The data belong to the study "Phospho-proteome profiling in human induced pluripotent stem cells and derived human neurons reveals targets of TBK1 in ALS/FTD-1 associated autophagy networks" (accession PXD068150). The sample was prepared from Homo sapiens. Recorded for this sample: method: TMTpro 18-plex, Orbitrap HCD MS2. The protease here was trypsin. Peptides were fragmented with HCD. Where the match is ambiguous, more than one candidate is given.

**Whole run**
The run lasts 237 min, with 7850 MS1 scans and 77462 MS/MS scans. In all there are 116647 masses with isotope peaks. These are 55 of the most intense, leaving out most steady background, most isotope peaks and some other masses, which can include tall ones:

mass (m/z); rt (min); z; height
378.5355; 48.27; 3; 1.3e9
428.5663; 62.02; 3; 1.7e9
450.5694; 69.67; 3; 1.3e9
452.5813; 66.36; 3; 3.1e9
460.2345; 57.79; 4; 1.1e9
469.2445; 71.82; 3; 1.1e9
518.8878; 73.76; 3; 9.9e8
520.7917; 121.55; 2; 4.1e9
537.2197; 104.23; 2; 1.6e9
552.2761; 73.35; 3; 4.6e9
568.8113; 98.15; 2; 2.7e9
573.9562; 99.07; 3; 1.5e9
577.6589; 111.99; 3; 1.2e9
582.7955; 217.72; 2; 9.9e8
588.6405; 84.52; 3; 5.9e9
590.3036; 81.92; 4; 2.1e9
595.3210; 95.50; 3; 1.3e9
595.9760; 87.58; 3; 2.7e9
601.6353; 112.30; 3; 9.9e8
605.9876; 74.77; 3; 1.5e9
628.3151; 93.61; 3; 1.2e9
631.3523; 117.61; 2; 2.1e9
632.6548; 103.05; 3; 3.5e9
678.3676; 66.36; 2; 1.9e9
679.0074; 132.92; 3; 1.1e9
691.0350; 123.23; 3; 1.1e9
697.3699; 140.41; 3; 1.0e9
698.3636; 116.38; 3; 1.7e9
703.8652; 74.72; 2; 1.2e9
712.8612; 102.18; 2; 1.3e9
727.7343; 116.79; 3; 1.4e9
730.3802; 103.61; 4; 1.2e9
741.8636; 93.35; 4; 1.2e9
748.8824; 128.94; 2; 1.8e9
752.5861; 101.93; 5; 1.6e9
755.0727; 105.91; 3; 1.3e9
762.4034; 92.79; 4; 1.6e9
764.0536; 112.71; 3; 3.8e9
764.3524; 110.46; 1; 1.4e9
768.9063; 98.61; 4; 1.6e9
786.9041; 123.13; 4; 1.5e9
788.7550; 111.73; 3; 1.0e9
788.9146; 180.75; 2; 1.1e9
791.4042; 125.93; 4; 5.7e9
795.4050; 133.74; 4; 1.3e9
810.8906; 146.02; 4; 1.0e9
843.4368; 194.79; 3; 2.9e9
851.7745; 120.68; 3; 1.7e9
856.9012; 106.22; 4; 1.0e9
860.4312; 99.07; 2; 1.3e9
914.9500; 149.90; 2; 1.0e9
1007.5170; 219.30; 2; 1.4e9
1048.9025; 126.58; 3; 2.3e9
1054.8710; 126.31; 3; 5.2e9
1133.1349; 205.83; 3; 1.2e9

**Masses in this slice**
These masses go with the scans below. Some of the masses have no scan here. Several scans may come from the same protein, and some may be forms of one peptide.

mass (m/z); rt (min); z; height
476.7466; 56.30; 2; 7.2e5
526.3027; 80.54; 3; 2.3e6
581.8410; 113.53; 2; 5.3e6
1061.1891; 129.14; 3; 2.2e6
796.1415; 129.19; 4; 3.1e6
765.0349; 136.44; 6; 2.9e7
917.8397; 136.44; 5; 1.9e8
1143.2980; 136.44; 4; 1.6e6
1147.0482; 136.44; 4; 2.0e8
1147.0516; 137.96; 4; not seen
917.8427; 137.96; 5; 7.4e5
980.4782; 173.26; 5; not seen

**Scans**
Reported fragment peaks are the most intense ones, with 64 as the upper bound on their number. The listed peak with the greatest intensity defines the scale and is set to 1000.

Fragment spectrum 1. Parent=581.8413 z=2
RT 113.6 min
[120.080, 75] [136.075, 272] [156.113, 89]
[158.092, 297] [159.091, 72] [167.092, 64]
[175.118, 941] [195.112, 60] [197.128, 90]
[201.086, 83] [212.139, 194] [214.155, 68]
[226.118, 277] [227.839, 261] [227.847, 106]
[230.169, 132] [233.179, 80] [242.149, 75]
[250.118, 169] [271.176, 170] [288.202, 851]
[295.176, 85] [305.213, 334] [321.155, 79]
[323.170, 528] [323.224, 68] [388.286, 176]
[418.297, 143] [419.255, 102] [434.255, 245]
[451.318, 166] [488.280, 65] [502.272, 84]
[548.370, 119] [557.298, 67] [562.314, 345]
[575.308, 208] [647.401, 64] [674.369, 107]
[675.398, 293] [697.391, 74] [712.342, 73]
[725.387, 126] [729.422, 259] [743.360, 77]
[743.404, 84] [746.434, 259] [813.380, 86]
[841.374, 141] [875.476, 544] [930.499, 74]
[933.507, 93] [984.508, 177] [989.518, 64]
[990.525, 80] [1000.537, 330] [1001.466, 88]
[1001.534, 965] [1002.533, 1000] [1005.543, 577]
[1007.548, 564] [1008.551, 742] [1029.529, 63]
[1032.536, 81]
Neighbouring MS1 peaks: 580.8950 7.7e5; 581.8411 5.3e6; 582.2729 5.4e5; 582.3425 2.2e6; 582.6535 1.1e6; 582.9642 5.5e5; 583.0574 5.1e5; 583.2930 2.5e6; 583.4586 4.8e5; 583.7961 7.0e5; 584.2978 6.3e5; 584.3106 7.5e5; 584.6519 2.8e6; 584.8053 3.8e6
Peak labels:
mz,ion
158.092,y1-NH3
175.118,y1
271.176,y2-NH3
288.202,y2
305.213,whole tag
434.255,b1
488.280,y4
562.314,b2
647.401,a3
675.398,b3
729.422,y6
746.434,b4
875.476,b5
Suggested sequence: (+304.21)-EQLAELR
Confidence: probable
Source protein: Protein GOLM2 (GOLM2, Q6P4E1)

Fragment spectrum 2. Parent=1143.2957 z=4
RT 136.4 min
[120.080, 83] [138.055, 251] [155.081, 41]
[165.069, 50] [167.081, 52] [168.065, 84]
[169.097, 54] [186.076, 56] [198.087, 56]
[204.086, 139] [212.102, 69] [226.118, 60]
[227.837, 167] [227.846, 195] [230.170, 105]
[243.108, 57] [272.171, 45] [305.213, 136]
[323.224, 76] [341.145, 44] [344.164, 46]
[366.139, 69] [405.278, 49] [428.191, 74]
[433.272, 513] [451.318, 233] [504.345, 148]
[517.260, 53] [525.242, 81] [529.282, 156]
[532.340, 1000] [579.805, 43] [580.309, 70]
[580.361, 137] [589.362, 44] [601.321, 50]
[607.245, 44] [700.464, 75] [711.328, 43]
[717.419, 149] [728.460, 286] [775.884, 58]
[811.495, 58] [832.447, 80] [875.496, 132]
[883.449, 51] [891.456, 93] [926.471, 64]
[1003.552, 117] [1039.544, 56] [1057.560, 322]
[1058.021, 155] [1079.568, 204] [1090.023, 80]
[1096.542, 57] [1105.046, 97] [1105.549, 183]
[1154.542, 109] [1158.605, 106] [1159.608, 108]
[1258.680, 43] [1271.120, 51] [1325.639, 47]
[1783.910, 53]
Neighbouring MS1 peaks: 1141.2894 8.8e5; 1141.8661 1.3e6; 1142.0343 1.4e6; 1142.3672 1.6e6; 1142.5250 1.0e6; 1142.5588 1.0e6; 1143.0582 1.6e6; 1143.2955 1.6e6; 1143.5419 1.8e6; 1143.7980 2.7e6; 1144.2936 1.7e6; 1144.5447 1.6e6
Peak labels:
mz,ion
120.080,immonium F
155.081,internal PG
212.102,internal PGG
226.118,internal QP
243.108,internal QN
305.213,whole tag
341.145,internal PQD
344.164,internal PVM(+15.99)
405.278,a1
428.191,internal GQNQ
433.272,b1
451.318,y1
504.345,a2
525.242,internal PGQNQ
529.282,y6++
532.340,b2
579.805,y7++
580.309,y7++ 13C
580.361,y2
607.245,internal PQDHE
700.464,a4
717.419,y3
728.460,b4
811.495,b5-CH4SO
832.447,y4
875.496,b5
891.456,y13++
1003.552,b6
1039.544,y6-H2O
1057.560,y6
1105.046,y18-H3PO4++
1105.549,y18-H3PO4++ 13C
1158.605,y7
1159.608,y7 13C
Suggested sequence: (+304.21)-QVPVM(+15.99)QGTGMQGASIQGGSQPGGFS(+79.97)PGQNQVTPQDHEK(+304.21) via the M+1 peak
Confidence: likely
Source protein: Cleavage stimulation factor subunit 2 (CSTF2, P33240), if the peptide is right

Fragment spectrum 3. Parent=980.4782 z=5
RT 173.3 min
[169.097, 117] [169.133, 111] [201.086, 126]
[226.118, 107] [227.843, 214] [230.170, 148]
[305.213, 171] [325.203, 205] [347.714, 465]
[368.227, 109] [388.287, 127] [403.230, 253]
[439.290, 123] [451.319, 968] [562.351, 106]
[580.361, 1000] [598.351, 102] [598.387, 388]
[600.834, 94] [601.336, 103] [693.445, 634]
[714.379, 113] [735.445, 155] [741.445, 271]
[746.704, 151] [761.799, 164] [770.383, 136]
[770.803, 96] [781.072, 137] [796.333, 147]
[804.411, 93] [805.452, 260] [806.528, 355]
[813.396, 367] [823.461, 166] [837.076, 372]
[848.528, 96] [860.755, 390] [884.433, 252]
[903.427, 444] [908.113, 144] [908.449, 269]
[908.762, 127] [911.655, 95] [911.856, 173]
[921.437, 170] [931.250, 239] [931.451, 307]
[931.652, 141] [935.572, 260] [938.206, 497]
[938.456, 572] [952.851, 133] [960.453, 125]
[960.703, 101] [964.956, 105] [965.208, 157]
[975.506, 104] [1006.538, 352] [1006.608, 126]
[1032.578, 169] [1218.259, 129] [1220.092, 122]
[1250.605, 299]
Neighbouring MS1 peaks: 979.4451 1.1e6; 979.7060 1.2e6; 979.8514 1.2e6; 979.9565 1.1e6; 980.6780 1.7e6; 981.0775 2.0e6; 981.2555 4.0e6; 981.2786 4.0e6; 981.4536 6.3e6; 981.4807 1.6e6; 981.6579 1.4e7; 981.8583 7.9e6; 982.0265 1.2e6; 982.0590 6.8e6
Peak labels:
mz,ion
169.097,internal PA
201.086,internal AE
226.118,internal PQ
305.213,whole tag
451.319,y1
562.351,y2-H2O
580.361,y2
693.445,y3
741.445,b7-H3PO4++
746.704,b13+++
770.383,b14+++
806.528,y4
813.396,b15+++
837.076,b16+++
860.755,b17+++
884.433,b18+++
908.113,b19+++
908.449,y15-H2O++
935.572,y5
975.506,b11++
1006.538,b12-H3PO4++
1006.608,y6
Suggested sequence: (+304.21)-FK(+304.21)RPQFS(+79.97)PTGDC(+57.02)QAEAAAAANGTGGEEDDGPAAELLEK(+304.21)
Confidence: probable
Source protein: HEAT repeat-containing protein 3 (HEATR3, Q7Z4Q2)

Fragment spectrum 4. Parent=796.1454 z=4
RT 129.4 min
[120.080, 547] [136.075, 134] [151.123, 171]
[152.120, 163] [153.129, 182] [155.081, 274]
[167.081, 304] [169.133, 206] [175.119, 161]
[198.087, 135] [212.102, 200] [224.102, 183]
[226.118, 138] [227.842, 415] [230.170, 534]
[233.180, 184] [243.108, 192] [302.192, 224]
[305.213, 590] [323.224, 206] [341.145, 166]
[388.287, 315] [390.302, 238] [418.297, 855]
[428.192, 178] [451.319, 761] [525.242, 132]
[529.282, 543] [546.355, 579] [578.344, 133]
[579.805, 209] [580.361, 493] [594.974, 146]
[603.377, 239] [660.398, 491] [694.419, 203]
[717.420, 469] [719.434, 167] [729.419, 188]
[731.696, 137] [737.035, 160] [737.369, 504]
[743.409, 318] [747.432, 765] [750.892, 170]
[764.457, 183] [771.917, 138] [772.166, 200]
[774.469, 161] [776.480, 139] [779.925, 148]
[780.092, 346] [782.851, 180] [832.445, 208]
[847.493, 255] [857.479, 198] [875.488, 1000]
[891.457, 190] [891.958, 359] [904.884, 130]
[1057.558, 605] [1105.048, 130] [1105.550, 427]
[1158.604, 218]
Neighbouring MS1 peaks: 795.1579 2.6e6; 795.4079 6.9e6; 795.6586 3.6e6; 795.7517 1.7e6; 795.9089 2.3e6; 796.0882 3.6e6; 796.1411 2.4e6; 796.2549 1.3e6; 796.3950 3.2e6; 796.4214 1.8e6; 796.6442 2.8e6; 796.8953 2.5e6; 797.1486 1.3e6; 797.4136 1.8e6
Peak labels:
mz,ion
120.080,immonium F
155.081,internal PG
212.102,internal PGG
226.118,internal QP
243.108,internal QN
305.213,whole tag
341.145,internal PQD
390.302,a1
418.297,b1
451.319,y1
525.242,internal PGQNQ
529.282,y6++
546.355,b2
579.805,y7++
580.361,y2
603.377,b3
660.398,b4
717.420,y3
719.434,a5
729.419,b5-H2O
747.432,b5
832.445,y4
847.493,a6
857.479,b6-H2O
875.488,b6
891.457,y13++
891.958,y13++ 13C
1057.558,y6
1105.048,y18-H3PO4++
1158.604,y7
Suggested sequence: (+304.21)-IQGGSQPGGFS(+79.97)PGQNQVTPQDHEK(+304.21)
Confidence: confident
Source protein: Cleavage stimulation factor subunit 2 (CSTF2, P33240)

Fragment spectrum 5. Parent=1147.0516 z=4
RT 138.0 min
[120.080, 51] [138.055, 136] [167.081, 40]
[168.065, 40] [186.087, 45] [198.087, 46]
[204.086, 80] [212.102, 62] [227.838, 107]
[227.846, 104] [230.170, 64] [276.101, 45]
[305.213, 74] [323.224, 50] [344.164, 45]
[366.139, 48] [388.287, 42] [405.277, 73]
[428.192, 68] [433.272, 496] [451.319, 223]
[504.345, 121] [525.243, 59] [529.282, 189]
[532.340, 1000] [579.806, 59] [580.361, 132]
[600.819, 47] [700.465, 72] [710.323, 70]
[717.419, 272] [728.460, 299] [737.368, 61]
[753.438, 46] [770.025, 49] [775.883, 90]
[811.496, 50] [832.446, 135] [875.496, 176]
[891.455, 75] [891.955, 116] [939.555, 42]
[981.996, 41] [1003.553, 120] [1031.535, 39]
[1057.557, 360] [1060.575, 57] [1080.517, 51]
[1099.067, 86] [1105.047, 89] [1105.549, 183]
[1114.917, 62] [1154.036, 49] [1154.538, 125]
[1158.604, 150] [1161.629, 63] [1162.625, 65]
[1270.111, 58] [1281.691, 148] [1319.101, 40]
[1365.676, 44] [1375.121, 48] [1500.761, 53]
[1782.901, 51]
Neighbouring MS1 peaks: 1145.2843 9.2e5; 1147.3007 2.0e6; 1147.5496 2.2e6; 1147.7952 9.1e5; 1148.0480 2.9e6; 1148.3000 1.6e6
Relative to scan 4, the neutral mass is about 1403.62 Da heavier. The peaks in common include that scan's y2, y3, y4, y6, y6++, y7, y7++ and y13++.
Peak labels:
mz,ion
120.080,immonium F
186.087,internal QG
212.102,internal PGG
276.101,internal M(+15.99)Q
305.213,whole tag
344.164,internal PVM(+15.99)
405.277,a1
433.272,b1
451.319,y1
504.345,a2
525.243,internal PGQNQ
529.282,y6++
532.340,b2
579.806,y7++
580.361,y2
700.465,a4
717.419,y3
728.460,b4
811.496,b5-CH4SO
832.446,y4
875.496,b5
891.455,y13++
891.955,y13++ 13C
939.555,b6-CH4SO
1003.553,b6
1057.557,y6
1060.575,b7
1105.047,y18-H3PO4++
1105.549,y18-H3PO4++ 13C
1154.036,y18++
1154.538,y18++ 13C
1158.604,y7
1161.629,b8
1162.625,b8 13C
1365.676,b10
Suggested sequence: (+304.21)-QVPVM(+15.99)QGTGM(+15.99)QGASIQGGSQPGGFS(+79.97)PGQNQVTPQDHEK(+304.21)
Confidence: probable
Source protein: Cleavage stimulation factor subunit 2 (CSTF2, P33240)

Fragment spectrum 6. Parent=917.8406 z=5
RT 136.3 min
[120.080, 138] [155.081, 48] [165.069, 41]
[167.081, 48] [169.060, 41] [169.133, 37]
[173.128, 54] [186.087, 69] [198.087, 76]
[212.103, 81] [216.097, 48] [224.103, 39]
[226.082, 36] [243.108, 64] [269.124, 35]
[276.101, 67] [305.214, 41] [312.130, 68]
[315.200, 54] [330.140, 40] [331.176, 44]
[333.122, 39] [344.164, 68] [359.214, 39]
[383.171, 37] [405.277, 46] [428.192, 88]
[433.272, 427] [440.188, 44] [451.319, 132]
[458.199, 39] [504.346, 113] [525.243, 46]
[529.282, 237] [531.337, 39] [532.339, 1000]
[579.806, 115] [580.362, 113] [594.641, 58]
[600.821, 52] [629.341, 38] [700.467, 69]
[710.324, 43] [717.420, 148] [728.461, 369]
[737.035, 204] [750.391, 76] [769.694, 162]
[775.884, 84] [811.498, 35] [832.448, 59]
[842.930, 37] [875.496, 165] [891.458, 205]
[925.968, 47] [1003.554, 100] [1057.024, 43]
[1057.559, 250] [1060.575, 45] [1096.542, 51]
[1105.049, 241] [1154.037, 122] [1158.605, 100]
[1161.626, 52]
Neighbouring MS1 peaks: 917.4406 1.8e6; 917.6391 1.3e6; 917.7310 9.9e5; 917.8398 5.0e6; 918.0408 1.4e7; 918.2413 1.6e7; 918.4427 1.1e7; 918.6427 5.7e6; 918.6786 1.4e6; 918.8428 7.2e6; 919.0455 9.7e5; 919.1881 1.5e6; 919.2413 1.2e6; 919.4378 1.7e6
Same neutral mass as scan 5, at another charge, but 2 min earlier. Shared peaks include scan 5's y3, y4, y6, y6++, y7, y7++, y13++ and y18++.
Peak labels:
mz,ion
120.080,immonium F
155.081,internal PG
186.087,internal QG
198.087,internal SQ-H2O
212.103,internal PGG
216.097,internal SQ
243.108,internal QN
276.101,internal M(+15.99)Q
305.214,whole tag
330.140,internal QGGS
333.122,internal M(+15.99)QG
344.164,internal PVM(+15.99)
359.214,y3++
405.277,a1
433.272,b1
451.319,y1
504.346,a2
525.243,internal PGQNQ
529.282,y6++
532.339,b2
579.806,y7++
580.362,y2
594.641,y13+++
629.341,y8++
700.467,a4
717.420,y3
728.461,b4
750.391,y10++
769.694,y18+++
811.498,b5-CH4SO
832.448,y4
842.930,y12++
875.496,b5
891.458,y13++
925.968,y14-H3PO4++
1003.554,b6
1057.559,y6
1060.575,b7
1105.049,y18-H3PO4++
1154.037,y18++
1158.605,y7
1161.626,b8
Suggested sequence: (+304.21)-QVPVM(+15.99)QGTGM(+15.99)QGASIQGGSQPGGFS(+79.97)PGQNQVTPQDHEK(+304.21)
Confidence: confident
Source protein: Cleavage stimulation factor subunit 2 (CSTF2, P33240)

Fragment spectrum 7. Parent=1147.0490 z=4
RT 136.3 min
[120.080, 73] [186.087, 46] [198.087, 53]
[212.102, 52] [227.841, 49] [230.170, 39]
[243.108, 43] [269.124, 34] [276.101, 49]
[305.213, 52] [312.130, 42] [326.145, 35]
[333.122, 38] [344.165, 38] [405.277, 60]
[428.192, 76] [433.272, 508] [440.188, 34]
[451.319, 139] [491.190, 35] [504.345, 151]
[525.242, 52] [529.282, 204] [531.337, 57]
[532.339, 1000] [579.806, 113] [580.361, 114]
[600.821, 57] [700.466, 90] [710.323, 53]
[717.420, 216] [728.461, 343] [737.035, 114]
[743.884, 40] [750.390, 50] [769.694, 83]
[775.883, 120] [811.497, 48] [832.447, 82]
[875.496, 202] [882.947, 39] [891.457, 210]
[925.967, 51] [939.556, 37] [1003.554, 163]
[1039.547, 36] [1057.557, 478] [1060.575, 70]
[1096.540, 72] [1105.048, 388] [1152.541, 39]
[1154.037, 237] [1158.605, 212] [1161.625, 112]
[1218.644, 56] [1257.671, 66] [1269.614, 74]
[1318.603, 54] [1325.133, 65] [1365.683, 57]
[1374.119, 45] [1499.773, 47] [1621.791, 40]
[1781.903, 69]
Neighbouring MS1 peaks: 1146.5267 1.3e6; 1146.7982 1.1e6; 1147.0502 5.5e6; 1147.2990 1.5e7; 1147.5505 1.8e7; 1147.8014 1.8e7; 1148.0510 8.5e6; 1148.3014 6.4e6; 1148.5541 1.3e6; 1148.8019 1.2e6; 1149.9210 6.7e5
The same neutral mass as scan 6, in a different charge state and at about the same time. Shared peaks include that scan's y6, y6++, y7, y7++, y10++, y13++, y18++ and y18+++.
Peak labels:
mz,ion
120.080,immonium F
186.087,internal QG
212.102,internal PGG
243.108,internal QN
276.101,internal M(+15.99)Q
305.213,whole tag
333.122,internal M(+15.99)QG
344.165,internal PVM(+15.99)
405.277,a1
433.272,b1
451.319,y1
504.345,a2
525.242,internal PGQNQ
529.282,y6++
532.339,b2
579.806,y7++
580.361,y2
700.466,a4
717.420,y3
728.461,b4
750.390,y10++
769.694,y18+++
811.497,b5-CH4SO
832.447,y4
875.496,b5
882.947,y13-NH3++
891.457,y13++
925.967,y14-H3PO4++
939.556,b6-CH4SO
1003.554,b6
1039.547,y6-H2O
1057.557,y6
1060.575,b7
1105.048,y18-H3PO4++
1154.037,y18++
1158.605,y7
1161.625,b8
1218.644,b9
1257.671,y8
1269.614,y22-H3PO4++
1318.603,y22++
1365.683,b10
1374.119,y23-NH3++
1499.773,y10
1621.791,b13
1781.903,y13
Suggested sequence: (+304.21)-QVPVM(+15.99)QGTGM(+15.99)QGASIQGGSQPGGFS(+79.97)PGQNQVTPQDHEK(+304.21)
Confidence: confident
Source protein: Cleavage stimulation factor subunit 2 (CSTF2, P33240)

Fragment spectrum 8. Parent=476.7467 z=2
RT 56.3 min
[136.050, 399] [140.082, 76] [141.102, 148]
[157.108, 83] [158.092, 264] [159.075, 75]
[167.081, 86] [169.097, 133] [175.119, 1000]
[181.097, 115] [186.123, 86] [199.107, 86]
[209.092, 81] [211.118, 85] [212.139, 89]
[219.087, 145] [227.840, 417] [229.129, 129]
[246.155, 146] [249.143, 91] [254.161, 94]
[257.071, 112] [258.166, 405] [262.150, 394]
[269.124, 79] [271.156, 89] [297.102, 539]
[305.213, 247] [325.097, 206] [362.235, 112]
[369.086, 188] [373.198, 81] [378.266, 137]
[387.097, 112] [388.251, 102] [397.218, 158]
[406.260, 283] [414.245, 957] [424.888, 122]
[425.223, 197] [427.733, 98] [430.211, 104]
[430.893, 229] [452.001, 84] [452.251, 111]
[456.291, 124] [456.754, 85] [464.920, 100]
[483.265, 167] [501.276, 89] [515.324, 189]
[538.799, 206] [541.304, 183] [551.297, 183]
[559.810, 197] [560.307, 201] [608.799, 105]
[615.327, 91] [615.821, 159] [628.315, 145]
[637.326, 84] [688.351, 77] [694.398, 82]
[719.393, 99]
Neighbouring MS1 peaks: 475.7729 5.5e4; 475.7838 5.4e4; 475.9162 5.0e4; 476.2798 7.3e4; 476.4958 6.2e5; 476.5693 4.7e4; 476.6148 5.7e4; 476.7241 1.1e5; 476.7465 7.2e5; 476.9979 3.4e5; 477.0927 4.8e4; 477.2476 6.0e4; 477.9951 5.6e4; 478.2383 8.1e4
Peak labels: none made
Suggested sequence: unassigned

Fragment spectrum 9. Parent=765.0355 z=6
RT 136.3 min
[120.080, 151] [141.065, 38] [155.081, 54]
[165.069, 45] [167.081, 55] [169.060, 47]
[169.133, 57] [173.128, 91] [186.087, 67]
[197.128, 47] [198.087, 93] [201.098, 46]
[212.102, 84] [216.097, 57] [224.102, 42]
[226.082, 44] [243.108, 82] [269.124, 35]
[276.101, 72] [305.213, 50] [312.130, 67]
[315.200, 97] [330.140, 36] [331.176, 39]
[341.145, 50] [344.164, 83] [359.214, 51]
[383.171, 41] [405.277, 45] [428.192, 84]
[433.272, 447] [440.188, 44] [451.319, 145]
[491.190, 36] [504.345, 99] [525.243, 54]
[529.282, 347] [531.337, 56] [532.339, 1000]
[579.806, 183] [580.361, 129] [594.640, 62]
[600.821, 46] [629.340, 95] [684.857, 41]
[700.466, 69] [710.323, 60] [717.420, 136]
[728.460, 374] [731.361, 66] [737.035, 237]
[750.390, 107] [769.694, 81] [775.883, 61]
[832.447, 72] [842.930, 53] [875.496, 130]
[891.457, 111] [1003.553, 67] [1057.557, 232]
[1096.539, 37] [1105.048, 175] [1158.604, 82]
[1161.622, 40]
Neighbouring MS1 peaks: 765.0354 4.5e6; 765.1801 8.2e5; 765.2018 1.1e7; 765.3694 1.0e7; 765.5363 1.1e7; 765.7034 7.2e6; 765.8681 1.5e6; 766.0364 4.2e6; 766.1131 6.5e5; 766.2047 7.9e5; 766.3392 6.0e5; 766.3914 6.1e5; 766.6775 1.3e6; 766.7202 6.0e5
The same neutral mass as scan 7, at another charge and at about the same time. Recurring here: that scan's y4, y6, y6++, y7, y7++, y10++, y13++ and y18+++.
Peak labels:
mz,ion
120.080,immonium F
155.081,internal PG
169.133,internal VP-CO
186.087,internal QG
197.128,internal VP
198.087,internal SQ-H2O
212.102,internal PGG
216.097,internal SQ
243.108,internal QN
276.101,internal M(+15.99)Q
305.213,whole tag
330.140,internal QGGS
341.145,internal PQD
344.164,internal PVM(+15.99)
359.214,y3++
405.277,a1
433.272,b1
451.319,y1
504.345,a2
525.243,internal PGQNQ
529.282,y6++
532.339,b2
579.806,y7++
580.361,y2
594.640,y13+++
629.340,y8++
684.857,y9-NH3++
700.466,a4
717.420,y3
728.460,b4
750.390,y10++
769.694,y18+++
832.447,y4
842.930,y12++
875.496,b5
891.457,y13++
1003.553,b6
1057.557,y6
1105.048,y18-H3PO4++
1158.604,y7
1161.622,b8
Suggested sequence: (+304.21)-QVPVM(+15.99)QGTGM(+15.99)QGASIQGGSQPGGFS(+79.97)PGQNQVTPQDHEK(+304.21)
Confidence: likely
Source protein: Cleavage stimulation factor subunit 2 (CSTF2, P33240), if the peptide is right

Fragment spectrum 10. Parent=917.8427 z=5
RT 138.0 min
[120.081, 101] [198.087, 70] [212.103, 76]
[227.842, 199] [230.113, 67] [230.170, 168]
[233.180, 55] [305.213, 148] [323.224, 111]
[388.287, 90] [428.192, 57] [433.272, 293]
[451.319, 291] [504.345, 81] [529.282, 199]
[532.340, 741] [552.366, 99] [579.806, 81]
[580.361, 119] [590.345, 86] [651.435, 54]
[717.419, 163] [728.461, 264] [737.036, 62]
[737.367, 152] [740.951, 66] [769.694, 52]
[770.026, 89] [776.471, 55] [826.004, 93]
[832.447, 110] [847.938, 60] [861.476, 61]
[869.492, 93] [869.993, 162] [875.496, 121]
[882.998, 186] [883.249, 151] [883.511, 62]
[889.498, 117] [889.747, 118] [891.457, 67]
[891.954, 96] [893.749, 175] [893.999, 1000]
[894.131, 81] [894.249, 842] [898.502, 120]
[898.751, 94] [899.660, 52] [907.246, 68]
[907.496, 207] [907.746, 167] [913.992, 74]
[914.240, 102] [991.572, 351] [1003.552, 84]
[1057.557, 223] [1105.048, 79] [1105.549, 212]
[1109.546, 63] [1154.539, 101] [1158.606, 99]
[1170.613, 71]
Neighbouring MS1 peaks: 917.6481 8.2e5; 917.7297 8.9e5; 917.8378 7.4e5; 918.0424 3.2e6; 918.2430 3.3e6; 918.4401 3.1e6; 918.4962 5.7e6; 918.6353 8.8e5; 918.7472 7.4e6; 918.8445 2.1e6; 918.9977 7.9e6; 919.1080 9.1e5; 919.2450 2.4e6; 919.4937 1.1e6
The same neutral mass as scan 5, in a different charge state and at about the same time. Shared peaks include that scan's y2, y3, y4, y6, y6++, y7, y7++ and y13++.
Peak labels:
mz,ion
120.081,immonium F
212.103,internal PGG
305.213,whole tag
433.272,b1
451.319,y1
504.345,a2
529.282,y6++
532.340,b2
579.806,y7++
580.361,y2
717.419,y3
728.461,b4
769.694,y18+++
770.026,y18+++ 13C
832.447,y4
875.496,b5
891.457,y13++
891.954,y13++ 13C
914.240,precursor-H2O^5
1003.552,b6
1057.557,y6
1105.048,y18-H3PO4++
1158.606,y7
Suggested sequence: (+304.21)-QVPVM(+15.99)QGTGM(+15.99)QGASIQGGSQPGGFS(+79.97)PGQNQVTPQDHEK(+304.21)
Confidence: likely
Source protein: Cleavage stimulation factor subunit 2 (CSTF2, P33240), if the peptide is right

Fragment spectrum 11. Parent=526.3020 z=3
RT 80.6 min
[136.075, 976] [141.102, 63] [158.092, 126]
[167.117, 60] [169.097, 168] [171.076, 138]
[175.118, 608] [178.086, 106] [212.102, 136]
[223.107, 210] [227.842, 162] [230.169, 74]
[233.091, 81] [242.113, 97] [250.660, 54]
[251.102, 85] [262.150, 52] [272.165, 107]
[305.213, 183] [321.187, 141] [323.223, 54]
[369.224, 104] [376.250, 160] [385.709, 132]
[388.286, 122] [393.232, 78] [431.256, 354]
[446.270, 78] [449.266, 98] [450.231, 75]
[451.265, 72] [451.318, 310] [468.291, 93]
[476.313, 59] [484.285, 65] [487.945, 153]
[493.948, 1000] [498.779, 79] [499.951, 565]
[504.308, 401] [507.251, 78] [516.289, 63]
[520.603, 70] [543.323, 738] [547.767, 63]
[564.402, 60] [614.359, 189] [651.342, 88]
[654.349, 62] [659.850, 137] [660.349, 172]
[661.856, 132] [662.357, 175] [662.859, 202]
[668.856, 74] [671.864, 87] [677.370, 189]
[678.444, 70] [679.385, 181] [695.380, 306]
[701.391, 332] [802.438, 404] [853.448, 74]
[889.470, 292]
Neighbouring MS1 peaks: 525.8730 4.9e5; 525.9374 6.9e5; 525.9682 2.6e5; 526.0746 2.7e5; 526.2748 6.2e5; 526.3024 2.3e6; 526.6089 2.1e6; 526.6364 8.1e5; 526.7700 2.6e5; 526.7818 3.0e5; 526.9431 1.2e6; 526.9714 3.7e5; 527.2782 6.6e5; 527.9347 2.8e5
Peak labels:
mz,ion
305.213,whole tag
321.187,b3++
376.250,b1
385.709,b4++
450.231,b5++
451.318,y1
476.313,a2
504.308,b2
507.251,b6++
564.402,y2
678.444,y3
Suggested sequence: (+304.21)-AQHEENIK(+304.21)
Confidence: probable
Source protein: Protein GOLM2 (GOLM2, Q6P4E1)

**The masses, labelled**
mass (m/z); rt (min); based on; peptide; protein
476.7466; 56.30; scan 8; no label; -
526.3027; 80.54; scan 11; (+304.21)-AQHEENIK(+304.21); GOLM2
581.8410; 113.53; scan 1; (+304.21)-EQLAELR; GOLM2
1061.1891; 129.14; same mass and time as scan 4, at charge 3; (+304.21)-IQGGSQPGGFS(+79.97)PGQNQVTPQDHEK(+304.21); CSTF2
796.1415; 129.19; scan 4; (+304.21)-IQGGSQPGGFS(+79.97)PGQNQVTPQDHEK(+304.21); CSTF2
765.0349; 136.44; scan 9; (+304.21)-QVPVM(+15.99)QGTGM(+15.99)QGASIQGGSQPGGFS(+79.97)PGQNQVTPQDHEK(+304.21) (uncertain); CSTF2, if the peptide is right
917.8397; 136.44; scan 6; (+304.21)-QVPVM(+15.99)QGTGM(+15.99)QGASIQGGSQPGGFS(+79.97)PGQNQVTPQDHEK(+304.21); CSTF2
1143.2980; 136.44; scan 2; (+304.21)-QVPVM(+15.99)QGTGMQGASIQGGSQPGGFS(+79.97)PGQNQVTPQDHEK(+304.21) via the M+1 peak (uncertain); CSTF2, if the peptide is right
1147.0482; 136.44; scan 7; (+304.21)-QVPVM(+15.99)QGTGM(+15.99)QGASIQGGSQPGGFS(+79.97)PGQNQVTPQDHEK(+304.21); CSTF2
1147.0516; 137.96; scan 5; (+304.21)-QVPVM(+15.99)QGTGM(+15.99)QGASIQGGSQPGGFS(+79.97)PGQNQVTPQDHEK(+304.21); CSTF2
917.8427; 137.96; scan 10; (+304.21)-QVPVM(+15.99)QGTGM(+15.99)QGASIQGGSQPGGFS(+79.97)PGQNQVTPQDHEK(+304.21) (uncertain); CSTF2, if the peptide is right
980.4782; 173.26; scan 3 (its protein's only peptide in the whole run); (+304.21)-FK(+304.21)RPQFS(+79.97)PTGDC(+57.02)QAEAAAAANGTGGEEDDGPAAELLEK(+304.21); HEATR3 (rests on one peptide)

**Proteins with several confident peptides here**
- Scans 1 and 11: 2 peptides of Protein GOLM2 (GOLM2, Q6P4E1). These scans cover residues 128-134 and 174-181 of its 436 residues.
- Scans 4, 5, 6 and 7: 2 peptides of Cleavage stimulation factor subunit 2 (CSTF2, P33240). These scans cover residues 500-537 of its 577 residues. Scans 2, 9 and 10 may belong here too.